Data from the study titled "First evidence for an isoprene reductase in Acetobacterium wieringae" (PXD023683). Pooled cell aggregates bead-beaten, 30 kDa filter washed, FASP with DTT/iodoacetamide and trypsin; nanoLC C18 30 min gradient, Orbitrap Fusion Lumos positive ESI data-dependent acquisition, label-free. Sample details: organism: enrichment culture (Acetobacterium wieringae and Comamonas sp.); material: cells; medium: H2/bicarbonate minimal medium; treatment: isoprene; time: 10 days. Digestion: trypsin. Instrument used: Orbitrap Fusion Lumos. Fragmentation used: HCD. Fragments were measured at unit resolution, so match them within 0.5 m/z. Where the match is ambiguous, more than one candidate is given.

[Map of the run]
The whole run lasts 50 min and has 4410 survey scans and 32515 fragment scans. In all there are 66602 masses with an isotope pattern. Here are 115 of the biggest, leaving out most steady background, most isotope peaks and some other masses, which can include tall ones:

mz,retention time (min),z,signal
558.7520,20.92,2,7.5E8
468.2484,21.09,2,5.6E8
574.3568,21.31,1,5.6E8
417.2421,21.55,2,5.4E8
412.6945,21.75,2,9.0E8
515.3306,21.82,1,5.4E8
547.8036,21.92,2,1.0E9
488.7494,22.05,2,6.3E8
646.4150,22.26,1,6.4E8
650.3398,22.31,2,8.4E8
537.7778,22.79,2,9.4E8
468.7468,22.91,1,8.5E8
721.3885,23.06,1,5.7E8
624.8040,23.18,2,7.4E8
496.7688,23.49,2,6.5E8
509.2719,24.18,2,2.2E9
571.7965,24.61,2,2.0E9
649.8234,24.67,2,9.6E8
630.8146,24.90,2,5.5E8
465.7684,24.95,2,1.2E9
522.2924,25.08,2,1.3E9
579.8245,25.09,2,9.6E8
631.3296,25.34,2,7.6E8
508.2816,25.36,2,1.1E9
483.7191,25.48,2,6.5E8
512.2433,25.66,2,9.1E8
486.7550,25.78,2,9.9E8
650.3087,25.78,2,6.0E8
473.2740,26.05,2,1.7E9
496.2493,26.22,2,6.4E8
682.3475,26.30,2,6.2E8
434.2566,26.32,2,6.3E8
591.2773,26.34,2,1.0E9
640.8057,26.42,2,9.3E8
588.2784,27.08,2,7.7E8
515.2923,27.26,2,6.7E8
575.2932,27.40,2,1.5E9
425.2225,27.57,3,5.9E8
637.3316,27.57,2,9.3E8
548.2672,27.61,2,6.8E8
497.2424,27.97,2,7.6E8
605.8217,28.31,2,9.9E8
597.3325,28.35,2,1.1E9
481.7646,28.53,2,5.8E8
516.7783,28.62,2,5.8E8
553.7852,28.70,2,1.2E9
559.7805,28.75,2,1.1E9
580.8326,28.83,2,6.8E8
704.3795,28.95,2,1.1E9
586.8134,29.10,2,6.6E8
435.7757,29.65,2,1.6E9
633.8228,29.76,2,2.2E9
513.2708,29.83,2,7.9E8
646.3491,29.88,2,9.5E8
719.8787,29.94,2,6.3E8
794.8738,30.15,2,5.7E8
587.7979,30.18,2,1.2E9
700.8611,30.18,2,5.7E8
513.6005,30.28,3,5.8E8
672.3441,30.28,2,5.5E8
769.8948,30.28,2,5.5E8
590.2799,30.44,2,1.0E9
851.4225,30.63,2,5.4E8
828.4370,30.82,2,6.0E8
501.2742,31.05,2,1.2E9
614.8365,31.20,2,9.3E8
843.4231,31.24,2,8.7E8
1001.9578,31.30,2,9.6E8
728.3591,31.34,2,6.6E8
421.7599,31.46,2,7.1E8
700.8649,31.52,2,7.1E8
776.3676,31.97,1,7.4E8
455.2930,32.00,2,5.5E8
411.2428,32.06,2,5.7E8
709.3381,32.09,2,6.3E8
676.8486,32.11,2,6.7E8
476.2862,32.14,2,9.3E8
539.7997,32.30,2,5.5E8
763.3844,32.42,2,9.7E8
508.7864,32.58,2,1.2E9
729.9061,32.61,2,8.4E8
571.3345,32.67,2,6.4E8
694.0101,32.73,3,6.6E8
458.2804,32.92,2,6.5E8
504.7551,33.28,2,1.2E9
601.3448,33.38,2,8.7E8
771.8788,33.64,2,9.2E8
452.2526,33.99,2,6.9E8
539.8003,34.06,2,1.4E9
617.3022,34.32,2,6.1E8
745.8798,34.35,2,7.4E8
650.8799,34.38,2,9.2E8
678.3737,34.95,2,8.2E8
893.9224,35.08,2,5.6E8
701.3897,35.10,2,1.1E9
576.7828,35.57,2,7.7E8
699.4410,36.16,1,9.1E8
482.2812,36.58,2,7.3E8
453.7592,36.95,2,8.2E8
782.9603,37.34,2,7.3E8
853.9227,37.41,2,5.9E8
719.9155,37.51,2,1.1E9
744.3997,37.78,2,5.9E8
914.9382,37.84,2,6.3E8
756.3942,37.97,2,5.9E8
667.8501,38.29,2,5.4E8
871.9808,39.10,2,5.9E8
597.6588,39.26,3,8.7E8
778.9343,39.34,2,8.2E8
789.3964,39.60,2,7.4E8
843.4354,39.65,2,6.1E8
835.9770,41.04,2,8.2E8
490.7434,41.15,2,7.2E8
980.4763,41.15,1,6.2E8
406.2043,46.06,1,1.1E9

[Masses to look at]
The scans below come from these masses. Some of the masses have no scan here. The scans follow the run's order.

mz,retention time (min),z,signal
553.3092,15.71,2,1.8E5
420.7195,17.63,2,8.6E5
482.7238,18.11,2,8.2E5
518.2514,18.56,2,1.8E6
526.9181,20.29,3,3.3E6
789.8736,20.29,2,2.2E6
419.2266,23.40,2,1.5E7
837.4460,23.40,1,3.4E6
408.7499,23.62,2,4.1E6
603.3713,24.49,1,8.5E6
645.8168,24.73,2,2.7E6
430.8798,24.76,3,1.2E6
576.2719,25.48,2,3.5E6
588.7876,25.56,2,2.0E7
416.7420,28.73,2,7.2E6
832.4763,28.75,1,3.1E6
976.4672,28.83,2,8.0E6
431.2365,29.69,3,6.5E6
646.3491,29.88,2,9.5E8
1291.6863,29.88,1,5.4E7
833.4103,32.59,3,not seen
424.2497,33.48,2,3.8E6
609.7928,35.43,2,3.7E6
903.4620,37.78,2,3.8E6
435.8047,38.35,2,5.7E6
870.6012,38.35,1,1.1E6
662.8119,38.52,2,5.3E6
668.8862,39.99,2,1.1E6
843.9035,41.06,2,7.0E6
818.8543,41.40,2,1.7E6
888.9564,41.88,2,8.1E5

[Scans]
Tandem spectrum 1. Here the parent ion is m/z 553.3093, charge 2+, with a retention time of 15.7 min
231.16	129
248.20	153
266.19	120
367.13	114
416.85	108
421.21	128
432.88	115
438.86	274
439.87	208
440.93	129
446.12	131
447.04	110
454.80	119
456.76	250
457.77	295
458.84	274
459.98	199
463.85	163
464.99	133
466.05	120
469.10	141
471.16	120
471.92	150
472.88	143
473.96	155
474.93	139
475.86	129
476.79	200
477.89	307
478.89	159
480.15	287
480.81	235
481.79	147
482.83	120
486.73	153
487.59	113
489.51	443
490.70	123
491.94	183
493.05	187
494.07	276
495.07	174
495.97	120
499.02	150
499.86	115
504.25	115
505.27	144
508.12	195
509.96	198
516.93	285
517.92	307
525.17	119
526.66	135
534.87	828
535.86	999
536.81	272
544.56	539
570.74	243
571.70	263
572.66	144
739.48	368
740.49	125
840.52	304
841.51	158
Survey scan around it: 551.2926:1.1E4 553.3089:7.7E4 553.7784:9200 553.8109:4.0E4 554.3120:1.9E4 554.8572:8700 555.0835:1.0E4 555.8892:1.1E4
Ion assignments: 505.27 = y4, 739.48 = y6, 840.52 = y7, 489.51 = y8 2+, 266.19 = b2, 367.13 = b3, 248.20 = y2 or b2-H2O, 544.56 = prec-H2O 2+, 740.49 = y6 13C, 841.51 = y7 13C
Candidates:
#1 KHTPHKETK - 0.99

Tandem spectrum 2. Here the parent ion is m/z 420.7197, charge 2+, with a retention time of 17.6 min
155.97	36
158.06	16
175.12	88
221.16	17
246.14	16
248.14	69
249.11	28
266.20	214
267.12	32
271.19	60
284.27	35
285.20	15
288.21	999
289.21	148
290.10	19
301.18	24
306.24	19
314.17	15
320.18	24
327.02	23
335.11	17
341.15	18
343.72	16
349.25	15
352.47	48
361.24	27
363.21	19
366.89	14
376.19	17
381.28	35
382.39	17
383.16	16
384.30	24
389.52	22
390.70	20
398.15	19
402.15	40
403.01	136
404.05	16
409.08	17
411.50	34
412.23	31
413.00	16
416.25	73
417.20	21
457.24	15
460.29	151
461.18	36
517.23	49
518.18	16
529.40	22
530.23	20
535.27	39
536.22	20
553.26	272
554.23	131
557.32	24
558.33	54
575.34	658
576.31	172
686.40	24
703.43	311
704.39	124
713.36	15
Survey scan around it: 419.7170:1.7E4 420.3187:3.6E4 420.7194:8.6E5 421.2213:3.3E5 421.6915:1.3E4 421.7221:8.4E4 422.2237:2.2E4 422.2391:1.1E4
Ion assignments: 175.12 = y1, 288.21 = y2, 460.29 = y4, 575.34 = y5, 703.43 = y6, 266.20 = b2, 381.28 = b3, 553.26 = b5, 271.19 = y2-NH3, 557.32 = y5-H2O, 558.33 = y5-NH3, 686.40 = y6-NH3, 248.14 = b2-H2O, 535.27 = b5-H2O, 461.18 = y4 13C, 554.23 = b5 13C, 576.31 = y5 13C, 704.39 = y6 13C
Candidates:
#1 HKN[+0.9840]GDIR - 0.98

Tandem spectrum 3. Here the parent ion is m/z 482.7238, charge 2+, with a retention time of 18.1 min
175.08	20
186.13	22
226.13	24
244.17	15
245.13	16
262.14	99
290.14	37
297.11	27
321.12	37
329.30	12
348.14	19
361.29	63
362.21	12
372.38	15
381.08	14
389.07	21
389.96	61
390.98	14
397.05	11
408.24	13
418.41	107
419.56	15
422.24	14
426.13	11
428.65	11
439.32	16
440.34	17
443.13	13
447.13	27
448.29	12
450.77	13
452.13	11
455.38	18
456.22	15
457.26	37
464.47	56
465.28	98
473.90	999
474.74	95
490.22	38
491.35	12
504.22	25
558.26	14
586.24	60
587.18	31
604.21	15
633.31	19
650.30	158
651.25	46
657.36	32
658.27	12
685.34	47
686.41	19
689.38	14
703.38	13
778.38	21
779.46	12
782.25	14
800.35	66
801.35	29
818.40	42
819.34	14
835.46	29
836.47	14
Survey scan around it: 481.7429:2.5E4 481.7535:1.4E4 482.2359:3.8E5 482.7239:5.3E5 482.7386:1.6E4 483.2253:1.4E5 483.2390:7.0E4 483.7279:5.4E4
Ion assignments: 262.14 = y2, 361.29 = y3, 490.22 = y4, 650.30 = y5, 778.38 = y6, 835.46 = y7, 418.41 = y7 2+, 297.11 = b3-H2O, 457.26 = b4-H2O, 586.24 = b5-H2O, 685.34 = b6-H2O, 800.35 = b7-H2O, 473.90 = prec-H2O 2+, 362.21 = y3 13C, 491.35 = y4 13C, 651.25 = y5 13C, 686.41 = b6-H2O 13C, 779.46 = y6 13C, 836.47 = y7 13C
Candidates:
#1 EGKC[+57.0215]EVDK - 0.99

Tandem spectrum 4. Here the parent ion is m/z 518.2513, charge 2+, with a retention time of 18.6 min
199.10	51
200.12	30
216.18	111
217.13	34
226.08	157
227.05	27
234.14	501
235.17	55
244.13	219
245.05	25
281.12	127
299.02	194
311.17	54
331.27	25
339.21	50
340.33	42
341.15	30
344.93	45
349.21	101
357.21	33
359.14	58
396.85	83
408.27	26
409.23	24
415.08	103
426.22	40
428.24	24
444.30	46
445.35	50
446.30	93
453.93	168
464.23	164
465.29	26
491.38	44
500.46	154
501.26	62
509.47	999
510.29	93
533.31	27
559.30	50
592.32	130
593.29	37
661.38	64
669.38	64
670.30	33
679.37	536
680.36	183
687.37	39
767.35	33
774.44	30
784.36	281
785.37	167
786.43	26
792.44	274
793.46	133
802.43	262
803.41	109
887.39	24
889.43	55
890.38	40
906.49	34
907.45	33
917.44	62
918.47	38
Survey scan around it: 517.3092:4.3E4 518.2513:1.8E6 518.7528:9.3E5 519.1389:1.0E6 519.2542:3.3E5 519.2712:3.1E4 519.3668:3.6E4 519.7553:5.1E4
Ion assignments: 234.14 = y2, 349.21 = y3, 464.23 = y4, 592.32 = y5, 679.37 = y6, 792.44 = y7, 396.85 = y7 2+, 906.49 = y8, 453.93 = y8 2+, 244.13 = b2, 357.21 = b3, 444.30 = b4, 687.37 = b6, 802.43 = b7, 446.30 = y4-H2O, 661.38 = y6-H2O, 226.08 = b2-H2O, 339.21 = b3-H2O, 426.22 = b4-H2O, 669.38 = b6-H2O, 784.36 = b7-H2O, 216.18 = a2 or y2-H2O, 509.47 = prec-H2O 2+, 465.29 = y4 13C, 593.29 = y5 13C, 680.36 = y6 13C, 793.46 = y7 13C, 803.41 = b7 13C
Candidates:
#1 ENLSKDDSK - 0.99

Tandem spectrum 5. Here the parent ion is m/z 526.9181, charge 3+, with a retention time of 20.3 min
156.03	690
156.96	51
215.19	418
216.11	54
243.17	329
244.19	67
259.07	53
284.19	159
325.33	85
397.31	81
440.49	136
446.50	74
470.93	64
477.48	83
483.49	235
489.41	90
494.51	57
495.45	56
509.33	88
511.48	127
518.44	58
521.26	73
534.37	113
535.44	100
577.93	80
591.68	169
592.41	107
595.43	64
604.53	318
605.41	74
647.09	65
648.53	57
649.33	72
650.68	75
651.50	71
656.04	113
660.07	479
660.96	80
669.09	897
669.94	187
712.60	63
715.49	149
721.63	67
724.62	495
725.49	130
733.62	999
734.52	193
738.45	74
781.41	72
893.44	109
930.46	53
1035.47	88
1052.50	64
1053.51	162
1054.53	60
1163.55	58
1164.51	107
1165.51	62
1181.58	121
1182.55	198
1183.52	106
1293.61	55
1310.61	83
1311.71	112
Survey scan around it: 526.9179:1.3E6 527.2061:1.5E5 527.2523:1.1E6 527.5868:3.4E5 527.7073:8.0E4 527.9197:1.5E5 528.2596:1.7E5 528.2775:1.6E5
Ion assignments: 156.03 = y1, 284.19 = y2, 397.31 = y3, 534.37 = y4, 649.33 = y5, 325.33 = y5 2+, 893.44 = y7, 511.48 = y8 2+, 604.53 = y10 2+, 669.09 = y11 2+, 733.62 = y12 2+, 489.41 = y12 3+, 243.17 = b2, 930.46 = b8, 1182.55 = b10, 591.68 = b10 2+, 648.53 = b11 2+, 712.60 = b12 2+, 595.43 = y10-H2O 2+, 660.07 = y11-H2O 2+, 1164.51 = b10-H2O, 215.19 = a2, 521.26 = prec-H2O 3+, 1183.52 = b10 13C
Candidates:
#1 IEEGEKEDDHIKH - 0.99

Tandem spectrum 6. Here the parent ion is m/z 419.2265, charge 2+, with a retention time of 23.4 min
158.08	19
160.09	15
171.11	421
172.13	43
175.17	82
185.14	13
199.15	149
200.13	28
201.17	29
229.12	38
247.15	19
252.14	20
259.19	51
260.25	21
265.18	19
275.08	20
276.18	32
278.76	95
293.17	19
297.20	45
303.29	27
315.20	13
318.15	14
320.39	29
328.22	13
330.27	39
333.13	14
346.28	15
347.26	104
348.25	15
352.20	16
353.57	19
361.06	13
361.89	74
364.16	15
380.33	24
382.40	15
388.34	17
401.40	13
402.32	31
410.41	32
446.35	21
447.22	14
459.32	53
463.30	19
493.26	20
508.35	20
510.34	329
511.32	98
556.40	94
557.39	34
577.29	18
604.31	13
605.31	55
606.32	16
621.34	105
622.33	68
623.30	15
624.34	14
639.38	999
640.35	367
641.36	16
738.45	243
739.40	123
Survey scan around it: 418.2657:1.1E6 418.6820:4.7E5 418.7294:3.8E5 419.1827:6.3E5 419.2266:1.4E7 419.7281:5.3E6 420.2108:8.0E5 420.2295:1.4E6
Ion assignments: 175.17 = y1, 276.18 = y2, 347.26 = y3, 510.34 = y4, 639.38 = y5, 320.39 = y5 2+, 738.45 = y6, 199.15 = b2, 259.19 = y2-NH3, 330.27 = y3-NH3, 621.34 = y5-H2O, 171.11 = a2, 410.41 = prec-H2O 2+, 511.32 = y4 13C, 640.35 = y5 13C, 739.40 = y6 13C
Candidates:
#1 VVEYATR - 0.99

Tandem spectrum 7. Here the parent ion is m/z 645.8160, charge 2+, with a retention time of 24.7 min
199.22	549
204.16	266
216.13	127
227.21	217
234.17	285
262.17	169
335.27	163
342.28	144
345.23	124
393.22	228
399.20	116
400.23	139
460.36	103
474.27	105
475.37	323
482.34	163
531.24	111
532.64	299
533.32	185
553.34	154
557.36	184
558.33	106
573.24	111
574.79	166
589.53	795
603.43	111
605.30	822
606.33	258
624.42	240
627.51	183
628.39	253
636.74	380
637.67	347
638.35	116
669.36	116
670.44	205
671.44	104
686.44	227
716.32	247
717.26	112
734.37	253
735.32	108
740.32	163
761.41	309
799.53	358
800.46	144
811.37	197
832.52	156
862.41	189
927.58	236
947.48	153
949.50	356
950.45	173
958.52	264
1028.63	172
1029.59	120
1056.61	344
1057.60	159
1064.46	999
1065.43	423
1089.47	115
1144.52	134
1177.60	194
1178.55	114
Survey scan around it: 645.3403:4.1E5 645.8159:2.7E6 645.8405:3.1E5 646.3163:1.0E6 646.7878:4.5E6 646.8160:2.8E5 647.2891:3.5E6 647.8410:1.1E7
Ion assignments: 262.17 = y2, 393.22 = y3, 605.30 = y5, 734.37 = y6, 862.41 = y7, 949.50 = y8, 475.37 = y8 2+, 1064.46 = y9, 1177.60 = y10, 589.53 = y10 2+, 227.21 = b2, 342.28 = b3, 557.36 = b5, 686.44 = b6, 1144.52 = b10, 716.32 = y6-H2O, 669.36 = b6-NH3, 199.22 = a2, 636.74 = prec-H2O 2+, 606.33 = y5 13C, 735.32 = y6 13C, 950.45 = y8 13C, 1065.43 = y9 13C, 1178.55 = y10 13C
Candidates:
#1 ILDSKEPDMDK - 0.99

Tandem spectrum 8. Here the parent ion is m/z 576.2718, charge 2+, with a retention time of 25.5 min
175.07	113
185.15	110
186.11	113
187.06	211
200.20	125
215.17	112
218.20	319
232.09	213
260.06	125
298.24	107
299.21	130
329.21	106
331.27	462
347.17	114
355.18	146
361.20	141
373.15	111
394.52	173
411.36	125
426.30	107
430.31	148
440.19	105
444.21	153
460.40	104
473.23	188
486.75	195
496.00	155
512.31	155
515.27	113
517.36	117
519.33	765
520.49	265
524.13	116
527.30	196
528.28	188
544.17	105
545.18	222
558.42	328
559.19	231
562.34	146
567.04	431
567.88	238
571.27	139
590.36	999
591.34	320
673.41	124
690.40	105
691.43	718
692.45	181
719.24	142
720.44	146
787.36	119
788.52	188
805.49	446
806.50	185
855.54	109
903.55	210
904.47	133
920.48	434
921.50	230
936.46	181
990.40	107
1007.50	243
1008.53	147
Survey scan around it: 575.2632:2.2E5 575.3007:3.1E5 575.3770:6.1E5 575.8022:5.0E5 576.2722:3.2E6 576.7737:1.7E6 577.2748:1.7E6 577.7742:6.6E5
Ion assignments: 218.20 = y2, 331.27 = y3, 519.33 = y5, 590.36 = y6, 691.43 = y7, 805.49 = y8, 920.48 = y9, 1007.50 = y10, 232.09 = b3, 347.17 = b4, 562.34 = b6, 690.40 = b8, 200.20 = y2-H2O, 329.21 = b4-H2O, 444.21 = b5-NH3, 544.17 = b6-H2O, 545.18 = b6-NH3, 567.04 = prec-H2O 2+, 520.49 = y5 13C, 591.34 = y6 13C, 692.45 = y7 13C, 806.50 = y8 13C, 921.50 = y9 13C, 1008.53 = y10 13C
Candidates:
#1 SGSDNTAGMLAK - 0.99

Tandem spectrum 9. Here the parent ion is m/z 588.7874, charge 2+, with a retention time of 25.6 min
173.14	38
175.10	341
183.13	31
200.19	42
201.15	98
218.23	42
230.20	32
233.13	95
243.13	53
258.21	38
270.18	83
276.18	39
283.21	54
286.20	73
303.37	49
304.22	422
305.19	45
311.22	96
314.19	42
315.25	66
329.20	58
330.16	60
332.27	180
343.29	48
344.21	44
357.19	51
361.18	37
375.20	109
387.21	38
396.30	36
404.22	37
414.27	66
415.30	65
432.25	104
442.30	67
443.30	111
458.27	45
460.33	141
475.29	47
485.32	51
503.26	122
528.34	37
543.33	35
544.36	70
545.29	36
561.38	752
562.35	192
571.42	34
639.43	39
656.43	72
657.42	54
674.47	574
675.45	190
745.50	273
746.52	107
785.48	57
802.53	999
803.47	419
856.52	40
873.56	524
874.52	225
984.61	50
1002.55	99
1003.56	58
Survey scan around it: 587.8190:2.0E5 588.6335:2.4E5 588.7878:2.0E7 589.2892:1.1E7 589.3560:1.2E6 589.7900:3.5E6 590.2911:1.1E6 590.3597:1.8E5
Ion assignments: 218.23 = y2, 332.27 = y3, 460.33 = y4, 561.38 = y5, 674.47 = y6, 745.50 = y7, 802.53 = y8, 873.56 = y9, 1002.55 = y10, 175.10 = b2, 304.22 = b3, 375.20 = b4, 432.25 = b5, 503.26 = b6, 200.19 = y2-H2O, 201.15 = y2-NH3, 314.19 = y3-H2O, 315.25 = y3-NH3, 442.30 = y4-H2O, 443.30 = y4-NH3, 543.33 = y5-H2O, 656.43 = y6-H2O, 785.48 = y8-NH3, 856.52 = y9-NH3, 984.61 = y10-H2O, 286.20 = b3-H2O, 357.19 = b4-H2O, 414.27 = b5-H2O, 485.32 = b6-H2O, 276.18 = a3, 404.22 = a5, 475.29 = a6, 562.35 = y5 13C, 675.45 = y6 13C, 746.52 = y7 13C, 803.47 = y8 13C, 874.52 = y9 13C, 1003.56 = y10 13C
Candidates:
#1 ACEAGAITQNAK - 0.99

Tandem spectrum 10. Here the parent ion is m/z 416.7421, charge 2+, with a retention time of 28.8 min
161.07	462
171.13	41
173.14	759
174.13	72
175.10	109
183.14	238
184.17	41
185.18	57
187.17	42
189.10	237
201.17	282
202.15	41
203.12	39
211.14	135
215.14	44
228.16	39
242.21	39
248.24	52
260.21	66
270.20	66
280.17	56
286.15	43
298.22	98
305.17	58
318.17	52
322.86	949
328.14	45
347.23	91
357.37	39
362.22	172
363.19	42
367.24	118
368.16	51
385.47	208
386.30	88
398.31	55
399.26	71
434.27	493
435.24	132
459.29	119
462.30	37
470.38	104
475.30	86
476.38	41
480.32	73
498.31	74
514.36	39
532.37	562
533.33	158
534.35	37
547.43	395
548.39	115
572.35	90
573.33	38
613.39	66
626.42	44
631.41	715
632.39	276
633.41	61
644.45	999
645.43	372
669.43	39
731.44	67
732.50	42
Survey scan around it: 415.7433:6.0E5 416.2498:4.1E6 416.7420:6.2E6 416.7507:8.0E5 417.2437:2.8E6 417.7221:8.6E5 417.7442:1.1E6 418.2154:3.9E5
Ion assignments: 260.21 = y2, 347.23 = y3, 434.27 = y4, 547.43 = y5, 644.45 = y6, 322.86 = y6 2+, 731.44 = y7, 189.10 = b2, 286.15 = b3, 399.26 = b4, 573.33 = b6, 242.21 = y2-H2O, 626.42 = y6-H2O, 171.13 = b2-H2O, 161.07 = a2, 435.24 = y4 13C, 548.39 = y5 13C, 645.43 = y6 13C
Candidates:
#1 TSPLSSLK - 0.99

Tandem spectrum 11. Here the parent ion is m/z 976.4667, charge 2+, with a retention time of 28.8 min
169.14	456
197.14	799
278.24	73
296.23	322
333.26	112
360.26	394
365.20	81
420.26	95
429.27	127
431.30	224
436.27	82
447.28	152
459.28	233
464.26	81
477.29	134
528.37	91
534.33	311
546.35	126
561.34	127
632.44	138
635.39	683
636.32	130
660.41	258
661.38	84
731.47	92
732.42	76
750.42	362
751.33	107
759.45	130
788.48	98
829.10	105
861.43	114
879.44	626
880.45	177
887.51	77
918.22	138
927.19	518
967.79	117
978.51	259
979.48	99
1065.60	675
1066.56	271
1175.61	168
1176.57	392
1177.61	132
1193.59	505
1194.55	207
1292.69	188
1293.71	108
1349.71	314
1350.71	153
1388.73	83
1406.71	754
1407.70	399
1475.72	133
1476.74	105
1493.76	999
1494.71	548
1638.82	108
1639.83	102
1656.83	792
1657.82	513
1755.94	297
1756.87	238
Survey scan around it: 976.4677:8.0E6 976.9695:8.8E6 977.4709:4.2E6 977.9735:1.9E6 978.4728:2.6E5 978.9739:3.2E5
Ion assignments: 333.26 = y3, 420.26 = y4, 477.29 = y5, 534.33 = y6, 635.39 = y7, 750.42 = y8, 879.44 = y9, 978.51 = y10, 1065.60 = y11, 1193.59 = y12, 1292.69 = y13, 1349.71 = y14, 1406.71 = y15, 1493.76 = y16, 1656.83 = y17, 829.10 = y17 2+, 1755.94 = y18, 927.19 = y19 2+, 197.14 = b2, 296.23 = b3, 546.35 = b5, 660.41 = b7, 759.45 = b8, 887.51 = b9, 861.43 = y9-H2O, 1175.61 = y12-H2O, 1176.57 = y12-NH3, 1388.73 = y15-H2O, 1638.82 = y17-H2O, 918.22 = y19-H2O 2+, 278.24 = b3-H2O, 528.37 = b5-H2O, 169.14 = a2, 431.30 = a4, 632.44 = a7, 731.47 = a8, 459.28 = b4 or y5-H2O, 1475.72 = b15 or y16-H2O, 967.79 = prec-H2O 2+, 636.32 = y7 13C, 661.38 = b7 13C, 751.33 = y8 13C, 880.45 = y9 13C, 979.48 = y10 13C, 1066.56 = y11 13C, 1177.61 = y12-NH3 13C, 1194.55 = y12 13C, 1293.71 = y13 13C, 1350.71 = y14 13C, 1407.70 = y15 13C, 1494.71 = y16 13C, 1657.82 = y17 13C, 1756.87 = y18 13C
Candidates:
#1 VPVYSGGVQSVEDTGGSGEK - 0.99

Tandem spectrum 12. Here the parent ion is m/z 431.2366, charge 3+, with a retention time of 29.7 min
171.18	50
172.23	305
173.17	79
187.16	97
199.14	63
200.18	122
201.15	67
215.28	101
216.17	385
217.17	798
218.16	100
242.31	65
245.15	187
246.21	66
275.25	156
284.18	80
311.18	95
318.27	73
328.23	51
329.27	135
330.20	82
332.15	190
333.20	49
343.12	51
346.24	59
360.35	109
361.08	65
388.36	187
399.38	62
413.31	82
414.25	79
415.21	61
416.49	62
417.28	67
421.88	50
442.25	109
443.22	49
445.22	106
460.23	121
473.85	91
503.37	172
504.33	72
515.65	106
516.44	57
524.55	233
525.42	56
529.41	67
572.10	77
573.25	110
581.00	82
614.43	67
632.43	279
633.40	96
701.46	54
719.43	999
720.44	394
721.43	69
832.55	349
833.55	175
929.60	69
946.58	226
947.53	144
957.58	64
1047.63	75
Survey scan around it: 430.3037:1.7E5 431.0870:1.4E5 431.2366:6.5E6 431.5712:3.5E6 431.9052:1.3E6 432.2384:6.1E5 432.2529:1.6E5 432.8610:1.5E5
Ion assignments: 275.25 = y2, 388.36 = y3, 503.37 = y4, 632.43 = y5, 719.43 = y6, 360.35 = y6 2+, 832.55 = y7, 946.58 = y8, 473.85 = y8 2+, 1047.63 = y9, 524.55 = y9 2+, 581.00 = y10 2+, 245.15 = b2, 346.24 = b3, 460.23 = b4, 614.43 = y5-H2O, 701.46 = y6-H2O, 328.23 = b3-H2O, 442.25 = b4-H2O, 217.17 = a2, 318.27 = a3, 573.25 = b5 or b10 2+, 504.33 = y4 13C, 633.40 = y5 13C, 720.44 = y6 13C, 833.55 = y7 13C, 947.53 = y8 13C
Candidates:
#1 MLTNISEDLKK - 0.99

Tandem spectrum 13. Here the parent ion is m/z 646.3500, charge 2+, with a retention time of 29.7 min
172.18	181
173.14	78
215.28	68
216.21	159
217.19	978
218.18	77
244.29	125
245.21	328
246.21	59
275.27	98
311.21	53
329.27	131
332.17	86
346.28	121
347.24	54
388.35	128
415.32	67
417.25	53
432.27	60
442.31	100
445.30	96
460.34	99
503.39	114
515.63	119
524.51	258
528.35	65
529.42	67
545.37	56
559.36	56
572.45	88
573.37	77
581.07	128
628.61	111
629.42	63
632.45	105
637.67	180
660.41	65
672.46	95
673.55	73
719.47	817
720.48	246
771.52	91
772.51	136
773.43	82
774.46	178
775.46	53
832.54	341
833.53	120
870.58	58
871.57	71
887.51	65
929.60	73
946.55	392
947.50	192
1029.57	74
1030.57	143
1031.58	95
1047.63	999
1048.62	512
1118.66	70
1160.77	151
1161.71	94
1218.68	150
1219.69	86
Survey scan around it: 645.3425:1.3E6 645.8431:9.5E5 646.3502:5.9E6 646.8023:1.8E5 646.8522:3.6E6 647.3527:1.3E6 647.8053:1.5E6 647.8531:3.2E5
The same neutral mass as scan 12, at another charge and at about the same time. Shared peaks include scan 12's y4, y5, y6, y7, y8, y9, y9 2+ and y10 2+.
Ion assignments: 275.27 = y2, 388.35 = y3, 503.39 = y4, 632.45 = y5, 719.47 = y6, 832.54 = y7, 946.55 = y8, 1047.63 = y9, 524.51 = y9 2+, 1160.77 = y10, 581.07 = y10 2+, 245.21 = b2, 346.28 = b3, 460.34 = b4, 660.41 = b6, 929.60 = y8-NH3, 1029.57 = y9-H2O, 1030.57 = y9-NH3, 442.31 = b4-H2O, 771.52 = b7-H2O, 772.51 = b7-NH3, 887.51 = b8-NH3, 217.19 = a2, 432.27 = a4, 545.37 = a5, 637.67 = prec-H2O 2+, 720.48 = y6 13C, 773.43 = b7-NH3 13C, 833.53 = y7 13C, 947.50 = y8 13C, 1031.58 = y9-NH3 13C, 1048.62 = y9 13C, 1161.71 = y10 13C
Candidates:
#1 MLTNISEDLKK - 0.99

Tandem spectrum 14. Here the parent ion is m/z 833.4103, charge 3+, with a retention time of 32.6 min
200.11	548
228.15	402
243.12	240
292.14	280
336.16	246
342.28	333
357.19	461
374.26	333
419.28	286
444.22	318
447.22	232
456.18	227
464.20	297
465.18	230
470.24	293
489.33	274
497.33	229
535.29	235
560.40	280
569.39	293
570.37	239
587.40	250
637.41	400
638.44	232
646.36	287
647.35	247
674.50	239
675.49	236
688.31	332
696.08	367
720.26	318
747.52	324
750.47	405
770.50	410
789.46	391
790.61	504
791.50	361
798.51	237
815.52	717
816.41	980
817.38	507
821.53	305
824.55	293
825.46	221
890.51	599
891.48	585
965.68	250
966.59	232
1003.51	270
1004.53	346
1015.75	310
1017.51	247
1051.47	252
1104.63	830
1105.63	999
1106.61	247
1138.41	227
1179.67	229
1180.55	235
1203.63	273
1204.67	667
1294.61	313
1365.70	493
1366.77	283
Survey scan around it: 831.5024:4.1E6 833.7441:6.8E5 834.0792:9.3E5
Ion assignments: 637.41 = y5, 750.47 = y6, 821.53 = y7, 1051.47 = y9, 1179.67 = y10, 1294.61 = y11, 1365.70 = y12, 747.52 = y13 2+, 965.68 = y17 2+, 228.15 = b2, 357.19 = b3, 470.24 = b4, 569.39 = b5, 1204.67 = b11, 1105.63 = b20 2+, 674.50 = y12-H2O 2+, 200.11 = a2, 1366.77 = y12 13C
Candidates:
#1 NIELVAYDSKADQTEAINAYNR - 0.99

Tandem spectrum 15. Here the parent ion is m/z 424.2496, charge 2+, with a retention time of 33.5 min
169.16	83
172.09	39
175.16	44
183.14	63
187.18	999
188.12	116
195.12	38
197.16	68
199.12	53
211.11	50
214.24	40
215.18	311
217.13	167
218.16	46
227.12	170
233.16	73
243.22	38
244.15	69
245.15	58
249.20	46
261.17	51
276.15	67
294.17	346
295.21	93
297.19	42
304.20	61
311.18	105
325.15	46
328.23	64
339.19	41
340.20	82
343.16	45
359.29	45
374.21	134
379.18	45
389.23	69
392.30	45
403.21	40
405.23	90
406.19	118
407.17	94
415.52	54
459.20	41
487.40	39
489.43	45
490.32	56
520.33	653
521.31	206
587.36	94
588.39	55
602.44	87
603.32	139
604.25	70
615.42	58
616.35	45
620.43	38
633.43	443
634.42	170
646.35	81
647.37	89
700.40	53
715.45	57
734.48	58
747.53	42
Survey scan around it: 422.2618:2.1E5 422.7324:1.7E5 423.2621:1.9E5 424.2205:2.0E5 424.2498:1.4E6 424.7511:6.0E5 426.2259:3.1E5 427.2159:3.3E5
Ion assignments: no ion series assigned
Candidates: no confident match

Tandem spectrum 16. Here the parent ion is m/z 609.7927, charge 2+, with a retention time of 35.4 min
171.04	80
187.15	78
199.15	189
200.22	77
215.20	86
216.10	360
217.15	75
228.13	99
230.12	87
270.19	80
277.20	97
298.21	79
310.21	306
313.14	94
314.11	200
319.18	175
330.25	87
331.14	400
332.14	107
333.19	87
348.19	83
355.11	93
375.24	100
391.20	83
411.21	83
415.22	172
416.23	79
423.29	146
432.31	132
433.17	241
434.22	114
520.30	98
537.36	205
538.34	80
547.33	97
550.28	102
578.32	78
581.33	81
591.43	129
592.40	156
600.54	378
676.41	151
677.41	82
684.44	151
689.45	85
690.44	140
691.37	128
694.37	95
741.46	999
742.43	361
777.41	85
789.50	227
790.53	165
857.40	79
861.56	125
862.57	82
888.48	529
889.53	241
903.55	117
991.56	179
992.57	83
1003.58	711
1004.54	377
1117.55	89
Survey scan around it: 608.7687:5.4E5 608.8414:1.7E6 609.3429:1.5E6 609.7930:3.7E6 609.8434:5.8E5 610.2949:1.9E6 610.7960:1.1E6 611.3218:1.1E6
Ion assignments: 310.21 = y2, 423.29 = y3, 537.36 = y4, 684.44 = y5, 741.46 = y6, 888.48 = y7, 1003.58 = y8, 1117.55 = y9, 216.10 = b2, 331.14 = b3, 520.30 = y4-NH3, 199.15 = b2-NH3, 313.14 = b3-H2O, 314.11 = b3-NH3, 600.54 = prec-H2O 2+, 538.34 = y4 13C, 742.43 = y6 13C, 889.53 = y7 13C, 1004.54 = y8 13C
Candidates:
#1 TNDFGFNLYK - 0.99

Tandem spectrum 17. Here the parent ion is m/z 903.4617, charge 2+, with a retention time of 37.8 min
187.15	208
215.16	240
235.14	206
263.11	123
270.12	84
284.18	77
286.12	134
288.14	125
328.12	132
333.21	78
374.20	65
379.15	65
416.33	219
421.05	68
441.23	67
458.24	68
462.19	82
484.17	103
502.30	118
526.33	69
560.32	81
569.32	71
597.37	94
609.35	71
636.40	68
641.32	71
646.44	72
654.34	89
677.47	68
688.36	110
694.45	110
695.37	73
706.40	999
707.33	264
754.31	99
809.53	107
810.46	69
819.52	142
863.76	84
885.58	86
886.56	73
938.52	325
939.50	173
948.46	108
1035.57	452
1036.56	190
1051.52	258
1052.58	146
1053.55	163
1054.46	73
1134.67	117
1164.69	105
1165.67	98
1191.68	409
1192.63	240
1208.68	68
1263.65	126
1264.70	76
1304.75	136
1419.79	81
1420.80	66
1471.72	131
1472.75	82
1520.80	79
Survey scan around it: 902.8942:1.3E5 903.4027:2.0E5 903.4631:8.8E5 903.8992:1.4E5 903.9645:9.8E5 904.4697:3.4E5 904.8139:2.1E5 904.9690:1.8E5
Ion assignments: 333.21 = y3, 462.19 = y4, 609.35 = y5, 706.40 = y6, 819.52 = y7, 948.46 = y8, 1035.57 = y9, 1134.67 = y10, 1191.68 = y11, 1304.75 = y12, 1419.79 = y13, 1520.80 = y14, 215.16 = b2, 286.12 = b3, 502.30 = b5, 688.36 = y6-H2O, 484.17 = b5-H2O, 597.37 = b6-H2O, 654.34 = b7-H2O, 187.15 = a2, 707.33 = y6 13C, 1036.56 = y9 13C, 1192.63 = y11 13C, 1420.80 = y13 13C
Candidates:
#1 TLATDLGVSEIPFEGEK - 0.99

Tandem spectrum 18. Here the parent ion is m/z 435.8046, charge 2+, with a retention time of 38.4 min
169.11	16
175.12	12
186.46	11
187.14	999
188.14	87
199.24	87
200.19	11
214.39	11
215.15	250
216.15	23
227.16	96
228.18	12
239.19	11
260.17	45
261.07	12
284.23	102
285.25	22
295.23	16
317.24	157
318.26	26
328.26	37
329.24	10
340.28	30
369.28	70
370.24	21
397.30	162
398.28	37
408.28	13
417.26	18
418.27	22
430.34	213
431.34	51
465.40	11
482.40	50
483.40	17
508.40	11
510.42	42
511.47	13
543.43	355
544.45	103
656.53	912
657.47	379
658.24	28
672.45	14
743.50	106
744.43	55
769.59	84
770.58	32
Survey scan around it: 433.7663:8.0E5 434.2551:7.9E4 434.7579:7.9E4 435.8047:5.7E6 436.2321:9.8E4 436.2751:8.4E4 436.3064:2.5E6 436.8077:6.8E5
Ion assignments: 260.17 = y2, 317.24 = y3, 430.34 = y4, 543.43 = y5, 656.53 = y6, 769.59 = y7, 215.15 = b2, 328.26 = b3, 187.14 = a2, 431.34 = y4 13C, 544.45 = y5 13C, 657.47 = y6 13C, 770.58 = y7 13C
Candidates:
#1 TLILLGIK - 0.99

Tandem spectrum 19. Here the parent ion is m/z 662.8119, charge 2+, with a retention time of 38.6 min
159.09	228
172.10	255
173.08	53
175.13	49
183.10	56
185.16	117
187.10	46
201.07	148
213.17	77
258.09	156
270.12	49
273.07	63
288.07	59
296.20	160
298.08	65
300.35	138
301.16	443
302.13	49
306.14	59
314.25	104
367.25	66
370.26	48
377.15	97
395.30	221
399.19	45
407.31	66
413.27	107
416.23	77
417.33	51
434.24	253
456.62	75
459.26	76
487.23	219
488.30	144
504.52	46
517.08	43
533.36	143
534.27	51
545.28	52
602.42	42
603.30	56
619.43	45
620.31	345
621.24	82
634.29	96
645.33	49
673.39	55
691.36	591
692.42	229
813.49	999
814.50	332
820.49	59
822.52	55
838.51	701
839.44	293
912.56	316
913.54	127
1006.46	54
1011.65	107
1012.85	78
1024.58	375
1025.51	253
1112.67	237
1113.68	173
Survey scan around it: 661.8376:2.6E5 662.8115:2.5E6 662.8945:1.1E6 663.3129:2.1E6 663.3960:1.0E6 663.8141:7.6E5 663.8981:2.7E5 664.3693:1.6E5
Ion assignments: 377.15 = y3, 434.24 = y4, 533.36 = y5, 620.31 = y6, 691.36 = y7, 838.51 = y8, 1024.58 = y9, 172.10 = b2, 301.16 = b3, 487.23 = b4, 634.29 = b5, 258.09 = y2-H2O, 416.23 = y4-H2O, 602.42 = y6-H2O, 603.30 = y6-NH3, 673.39 = y7-H2O, 820.49 = y8-H2O, 1006.46 = y9-H2O, 273.07 = a3, 459.26 = a4, 159.09 = imm(W), 534.27 = y5 13C, 621.24 = y6 13C, 692.42 = y7 13C, 839.44 = y8 13C, 1025.51 = y9 13C
Candidates:
#1 [+43.0058]-GAEWFASVGTEK - 0.90

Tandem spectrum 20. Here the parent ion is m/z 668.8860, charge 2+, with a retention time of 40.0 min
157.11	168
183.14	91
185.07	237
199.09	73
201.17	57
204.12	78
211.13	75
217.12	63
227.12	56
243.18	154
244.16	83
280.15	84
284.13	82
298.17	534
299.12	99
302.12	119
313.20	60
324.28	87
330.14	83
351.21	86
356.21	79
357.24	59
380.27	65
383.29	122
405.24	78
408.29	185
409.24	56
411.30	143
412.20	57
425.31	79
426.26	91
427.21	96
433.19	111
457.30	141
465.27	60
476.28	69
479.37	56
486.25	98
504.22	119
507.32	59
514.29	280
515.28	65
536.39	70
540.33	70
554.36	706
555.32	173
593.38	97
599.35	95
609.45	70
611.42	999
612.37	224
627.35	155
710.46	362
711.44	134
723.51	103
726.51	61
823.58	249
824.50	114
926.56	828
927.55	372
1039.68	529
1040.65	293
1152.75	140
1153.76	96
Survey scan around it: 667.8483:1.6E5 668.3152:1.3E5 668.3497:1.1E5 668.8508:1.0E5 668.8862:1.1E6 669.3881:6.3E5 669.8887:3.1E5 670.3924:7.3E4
Ion assignments: 204.12 = y2, 457.30 = y5, 554.36 = y6, 611.42 = y7, 710.46 = y8, 823.58 = y9, 926.56 = y10, 1039.68 = y11, 1152.75 = y12, 185.07 = b2, 298.17 = b3, 411.30 = b4, 514.29 = b5, 627.35 = b6, 726.51 = b7, 536.39 = y6-H2O, 593.38 = y7-H2O, 280.15 = b3-H2O, 609.45 = b6-H2O, 157.11 = a2, 383.29 = a4, 486.25 = a5, 599.35 = a6, 515.28 = b5 13C, 555.32 = y6 13C, 612.37 = y7 13C, 711.44 = y8 13C, 824.50 = y9 13C, 927.55 = y10 13C, 1040.65 = y11 13C, 1153.76 = y12 13C
Candidates:
#1 SPIICLVGPPGVGK - 0.99

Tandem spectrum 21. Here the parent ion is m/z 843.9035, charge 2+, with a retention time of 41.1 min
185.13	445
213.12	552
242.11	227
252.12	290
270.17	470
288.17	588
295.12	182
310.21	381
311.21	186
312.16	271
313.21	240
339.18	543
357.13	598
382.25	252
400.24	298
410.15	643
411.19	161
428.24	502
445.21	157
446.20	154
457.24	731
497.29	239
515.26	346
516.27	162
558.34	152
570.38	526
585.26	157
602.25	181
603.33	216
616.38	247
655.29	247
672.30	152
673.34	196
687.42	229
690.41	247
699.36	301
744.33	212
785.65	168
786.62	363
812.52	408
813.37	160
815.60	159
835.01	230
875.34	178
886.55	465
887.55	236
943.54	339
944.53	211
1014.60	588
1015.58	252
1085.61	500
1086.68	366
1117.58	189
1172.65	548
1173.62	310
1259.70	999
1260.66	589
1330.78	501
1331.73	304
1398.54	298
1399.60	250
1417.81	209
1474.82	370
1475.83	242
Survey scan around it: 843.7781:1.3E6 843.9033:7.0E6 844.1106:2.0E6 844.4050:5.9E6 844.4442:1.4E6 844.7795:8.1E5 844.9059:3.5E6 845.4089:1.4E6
Ion assignments: 310.21 = y2, 457.24 = y3, 570.38 = y4, 699.36 = y5, 812.52 = y6, 943.54 = y7, 1014.60 = y8, 1085.61 = y9, 1172.65 = y10, 1259.70 = y11, 1330.78 = y12, 1417.81 = y13, 1474.82 = y14, 786.62 = y15 2+, 213.12 = b2, 270.17 = b3, 357.13 = b4, 428.24 = b5, 515.26 = b6, 602.25 = b7, 673.34 = b8, 744.33 = b9, 875.34 = b10, 1117.58 = b12, 252.12 = b3-H2O, 339.18 = b4-H2O, 410.15 = b5-H2O, 497.29 = b6-H2O, 585.26 = b7-NH3, 655.29 = b8-H2O, 185.13 = a2, 242.11 = a3, 400.24 = a5, 835.01 = prec-H2O 2+, 411.19 = b5-H2O 13C, 516.27 = b6 13C, 813.37 = y6 13C, 944.53 = y7 13C, 1015.58 = y8 13C, 1086.68 = y9 13C, 1173.62 = y10 13C, 1260.66 = y11 13C, 1331.73 = y12 13C, 1475.83 = y14 13C
Candidates:
#1 DPGSASSAAMLEIFYK - 0.99

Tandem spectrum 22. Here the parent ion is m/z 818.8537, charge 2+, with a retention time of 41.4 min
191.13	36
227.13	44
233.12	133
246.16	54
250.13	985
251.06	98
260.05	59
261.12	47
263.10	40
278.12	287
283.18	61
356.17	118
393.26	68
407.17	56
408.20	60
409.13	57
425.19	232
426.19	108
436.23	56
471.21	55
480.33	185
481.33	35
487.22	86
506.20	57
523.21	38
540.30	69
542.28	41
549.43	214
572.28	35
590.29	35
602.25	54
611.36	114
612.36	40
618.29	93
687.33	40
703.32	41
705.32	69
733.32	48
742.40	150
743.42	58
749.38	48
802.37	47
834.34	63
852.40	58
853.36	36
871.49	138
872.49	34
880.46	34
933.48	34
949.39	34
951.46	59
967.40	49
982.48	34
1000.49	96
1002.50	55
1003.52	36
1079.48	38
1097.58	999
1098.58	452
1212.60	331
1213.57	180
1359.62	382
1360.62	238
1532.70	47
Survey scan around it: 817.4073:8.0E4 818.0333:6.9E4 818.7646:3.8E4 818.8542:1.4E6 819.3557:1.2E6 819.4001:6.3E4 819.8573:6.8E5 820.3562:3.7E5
Ion assignments: 246.16 = y2, 393.26 = y3, 480.33 = y4, 611.36 = y5, 742.40 = y6, 871.49 = y7, 436.23 = y7 2+, 1000.49 = y8, 1097.58 = y9, 549.43 = y9 2+, 1212.60 = y10, 1359.62 = y11, 278.12 = b2, 425.19 = b3, 540.30 = b4, 982.48 = y8-H2O, 1079.48 = y9-H2O, 260.05 = b2-H2O, 407.17 = b3-H2O, 408.20 = b3-NH3, 523.21 = b4-NH3, 749.38 = b6-NH3, 250.13 = a2, 481.33 = y4 13C, 612.36 = y5 13C, 743.42 = y6 13C, 872.49 = y7 13C, 1098.58 = y9 13C, 1213.57 = y10 13C, 1360.62 = y11 13C
Candidates:
#1 NYFDPEEMMSFVK - 0.99

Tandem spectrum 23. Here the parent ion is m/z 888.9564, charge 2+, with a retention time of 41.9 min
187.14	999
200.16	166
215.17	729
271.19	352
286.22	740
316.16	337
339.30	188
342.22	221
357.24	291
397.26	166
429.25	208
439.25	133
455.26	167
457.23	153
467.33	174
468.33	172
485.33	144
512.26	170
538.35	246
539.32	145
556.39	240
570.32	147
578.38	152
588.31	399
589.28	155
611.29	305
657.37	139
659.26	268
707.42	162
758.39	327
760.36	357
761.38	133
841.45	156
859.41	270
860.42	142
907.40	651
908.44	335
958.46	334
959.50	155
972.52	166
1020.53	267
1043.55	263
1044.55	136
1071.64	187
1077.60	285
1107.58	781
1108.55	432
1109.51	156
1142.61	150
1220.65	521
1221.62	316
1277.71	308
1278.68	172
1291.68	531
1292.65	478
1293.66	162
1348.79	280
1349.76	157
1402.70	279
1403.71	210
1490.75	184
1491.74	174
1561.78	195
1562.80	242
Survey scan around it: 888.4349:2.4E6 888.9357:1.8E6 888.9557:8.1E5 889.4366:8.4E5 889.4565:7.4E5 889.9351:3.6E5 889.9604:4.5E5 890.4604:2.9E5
Ion assignments: 578.38 = y5, 707.42 = y6, 1077.60 = y9, 1277.71 = y11, 1348.79 = y12, 316.16 = b3, 429.25 = b4, 1278.68 = y11 13C, 1349.76 = y12 13C
Candidates:
#1 SDIIASIEQIEMATQK - 0.90

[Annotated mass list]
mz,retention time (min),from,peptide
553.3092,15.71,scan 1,KHTPHKETK
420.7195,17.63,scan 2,HKN[+0.9840]GDIR
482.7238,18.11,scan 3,EGKC[+57.0215]EVDK
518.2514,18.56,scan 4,ENLSKDDSK
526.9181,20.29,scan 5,IEEGEKEDDHIKH
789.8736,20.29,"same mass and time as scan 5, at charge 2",IEEGEKEDDHIKH
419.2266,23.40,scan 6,VVEYATR
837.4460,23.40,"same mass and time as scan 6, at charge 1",VVEYATR
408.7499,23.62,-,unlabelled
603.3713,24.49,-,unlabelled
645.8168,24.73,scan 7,ILDSKEPDMDK
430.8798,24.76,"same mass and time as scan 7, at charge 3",ILDSKEPDMDK
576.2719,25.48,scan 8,SGSDNTAGMLAK
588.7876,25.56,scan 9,ACEAGAITQNAK
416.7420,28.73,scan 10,TSPLSSLK
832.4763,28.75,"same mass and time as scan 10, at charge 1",TSPLSSLK
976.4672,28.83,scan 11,VPVYSGGVQSVEDTGGSGEK
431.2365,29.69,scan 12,MLTNISEDLKK
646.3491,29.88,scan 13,MLTNISEDLKK
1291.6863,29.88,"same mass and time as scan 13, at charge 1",MLTNISEDLKK
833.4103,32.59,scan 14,NIELVAYDSKADQTEAINAYNR
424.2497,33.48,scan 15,unlabelled
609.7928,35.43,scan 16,TNDFGFNLYK
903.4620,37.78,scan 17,TLATDLGVSEIPFEGEK
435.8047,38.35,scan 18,TLILLGIK
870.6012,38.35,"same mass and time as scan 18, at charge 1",TLILLGIK
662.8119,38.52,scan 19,[+43.0058]-GAEWFASVGTEK
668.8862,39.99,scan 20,SPIICLVGPPGVGK
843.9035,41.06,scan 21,DPGSASSAAMLEIFYK
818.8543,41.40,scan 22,NYFDPEEMMSFVK
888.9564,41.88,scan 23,SDIIASIEQIEMATQK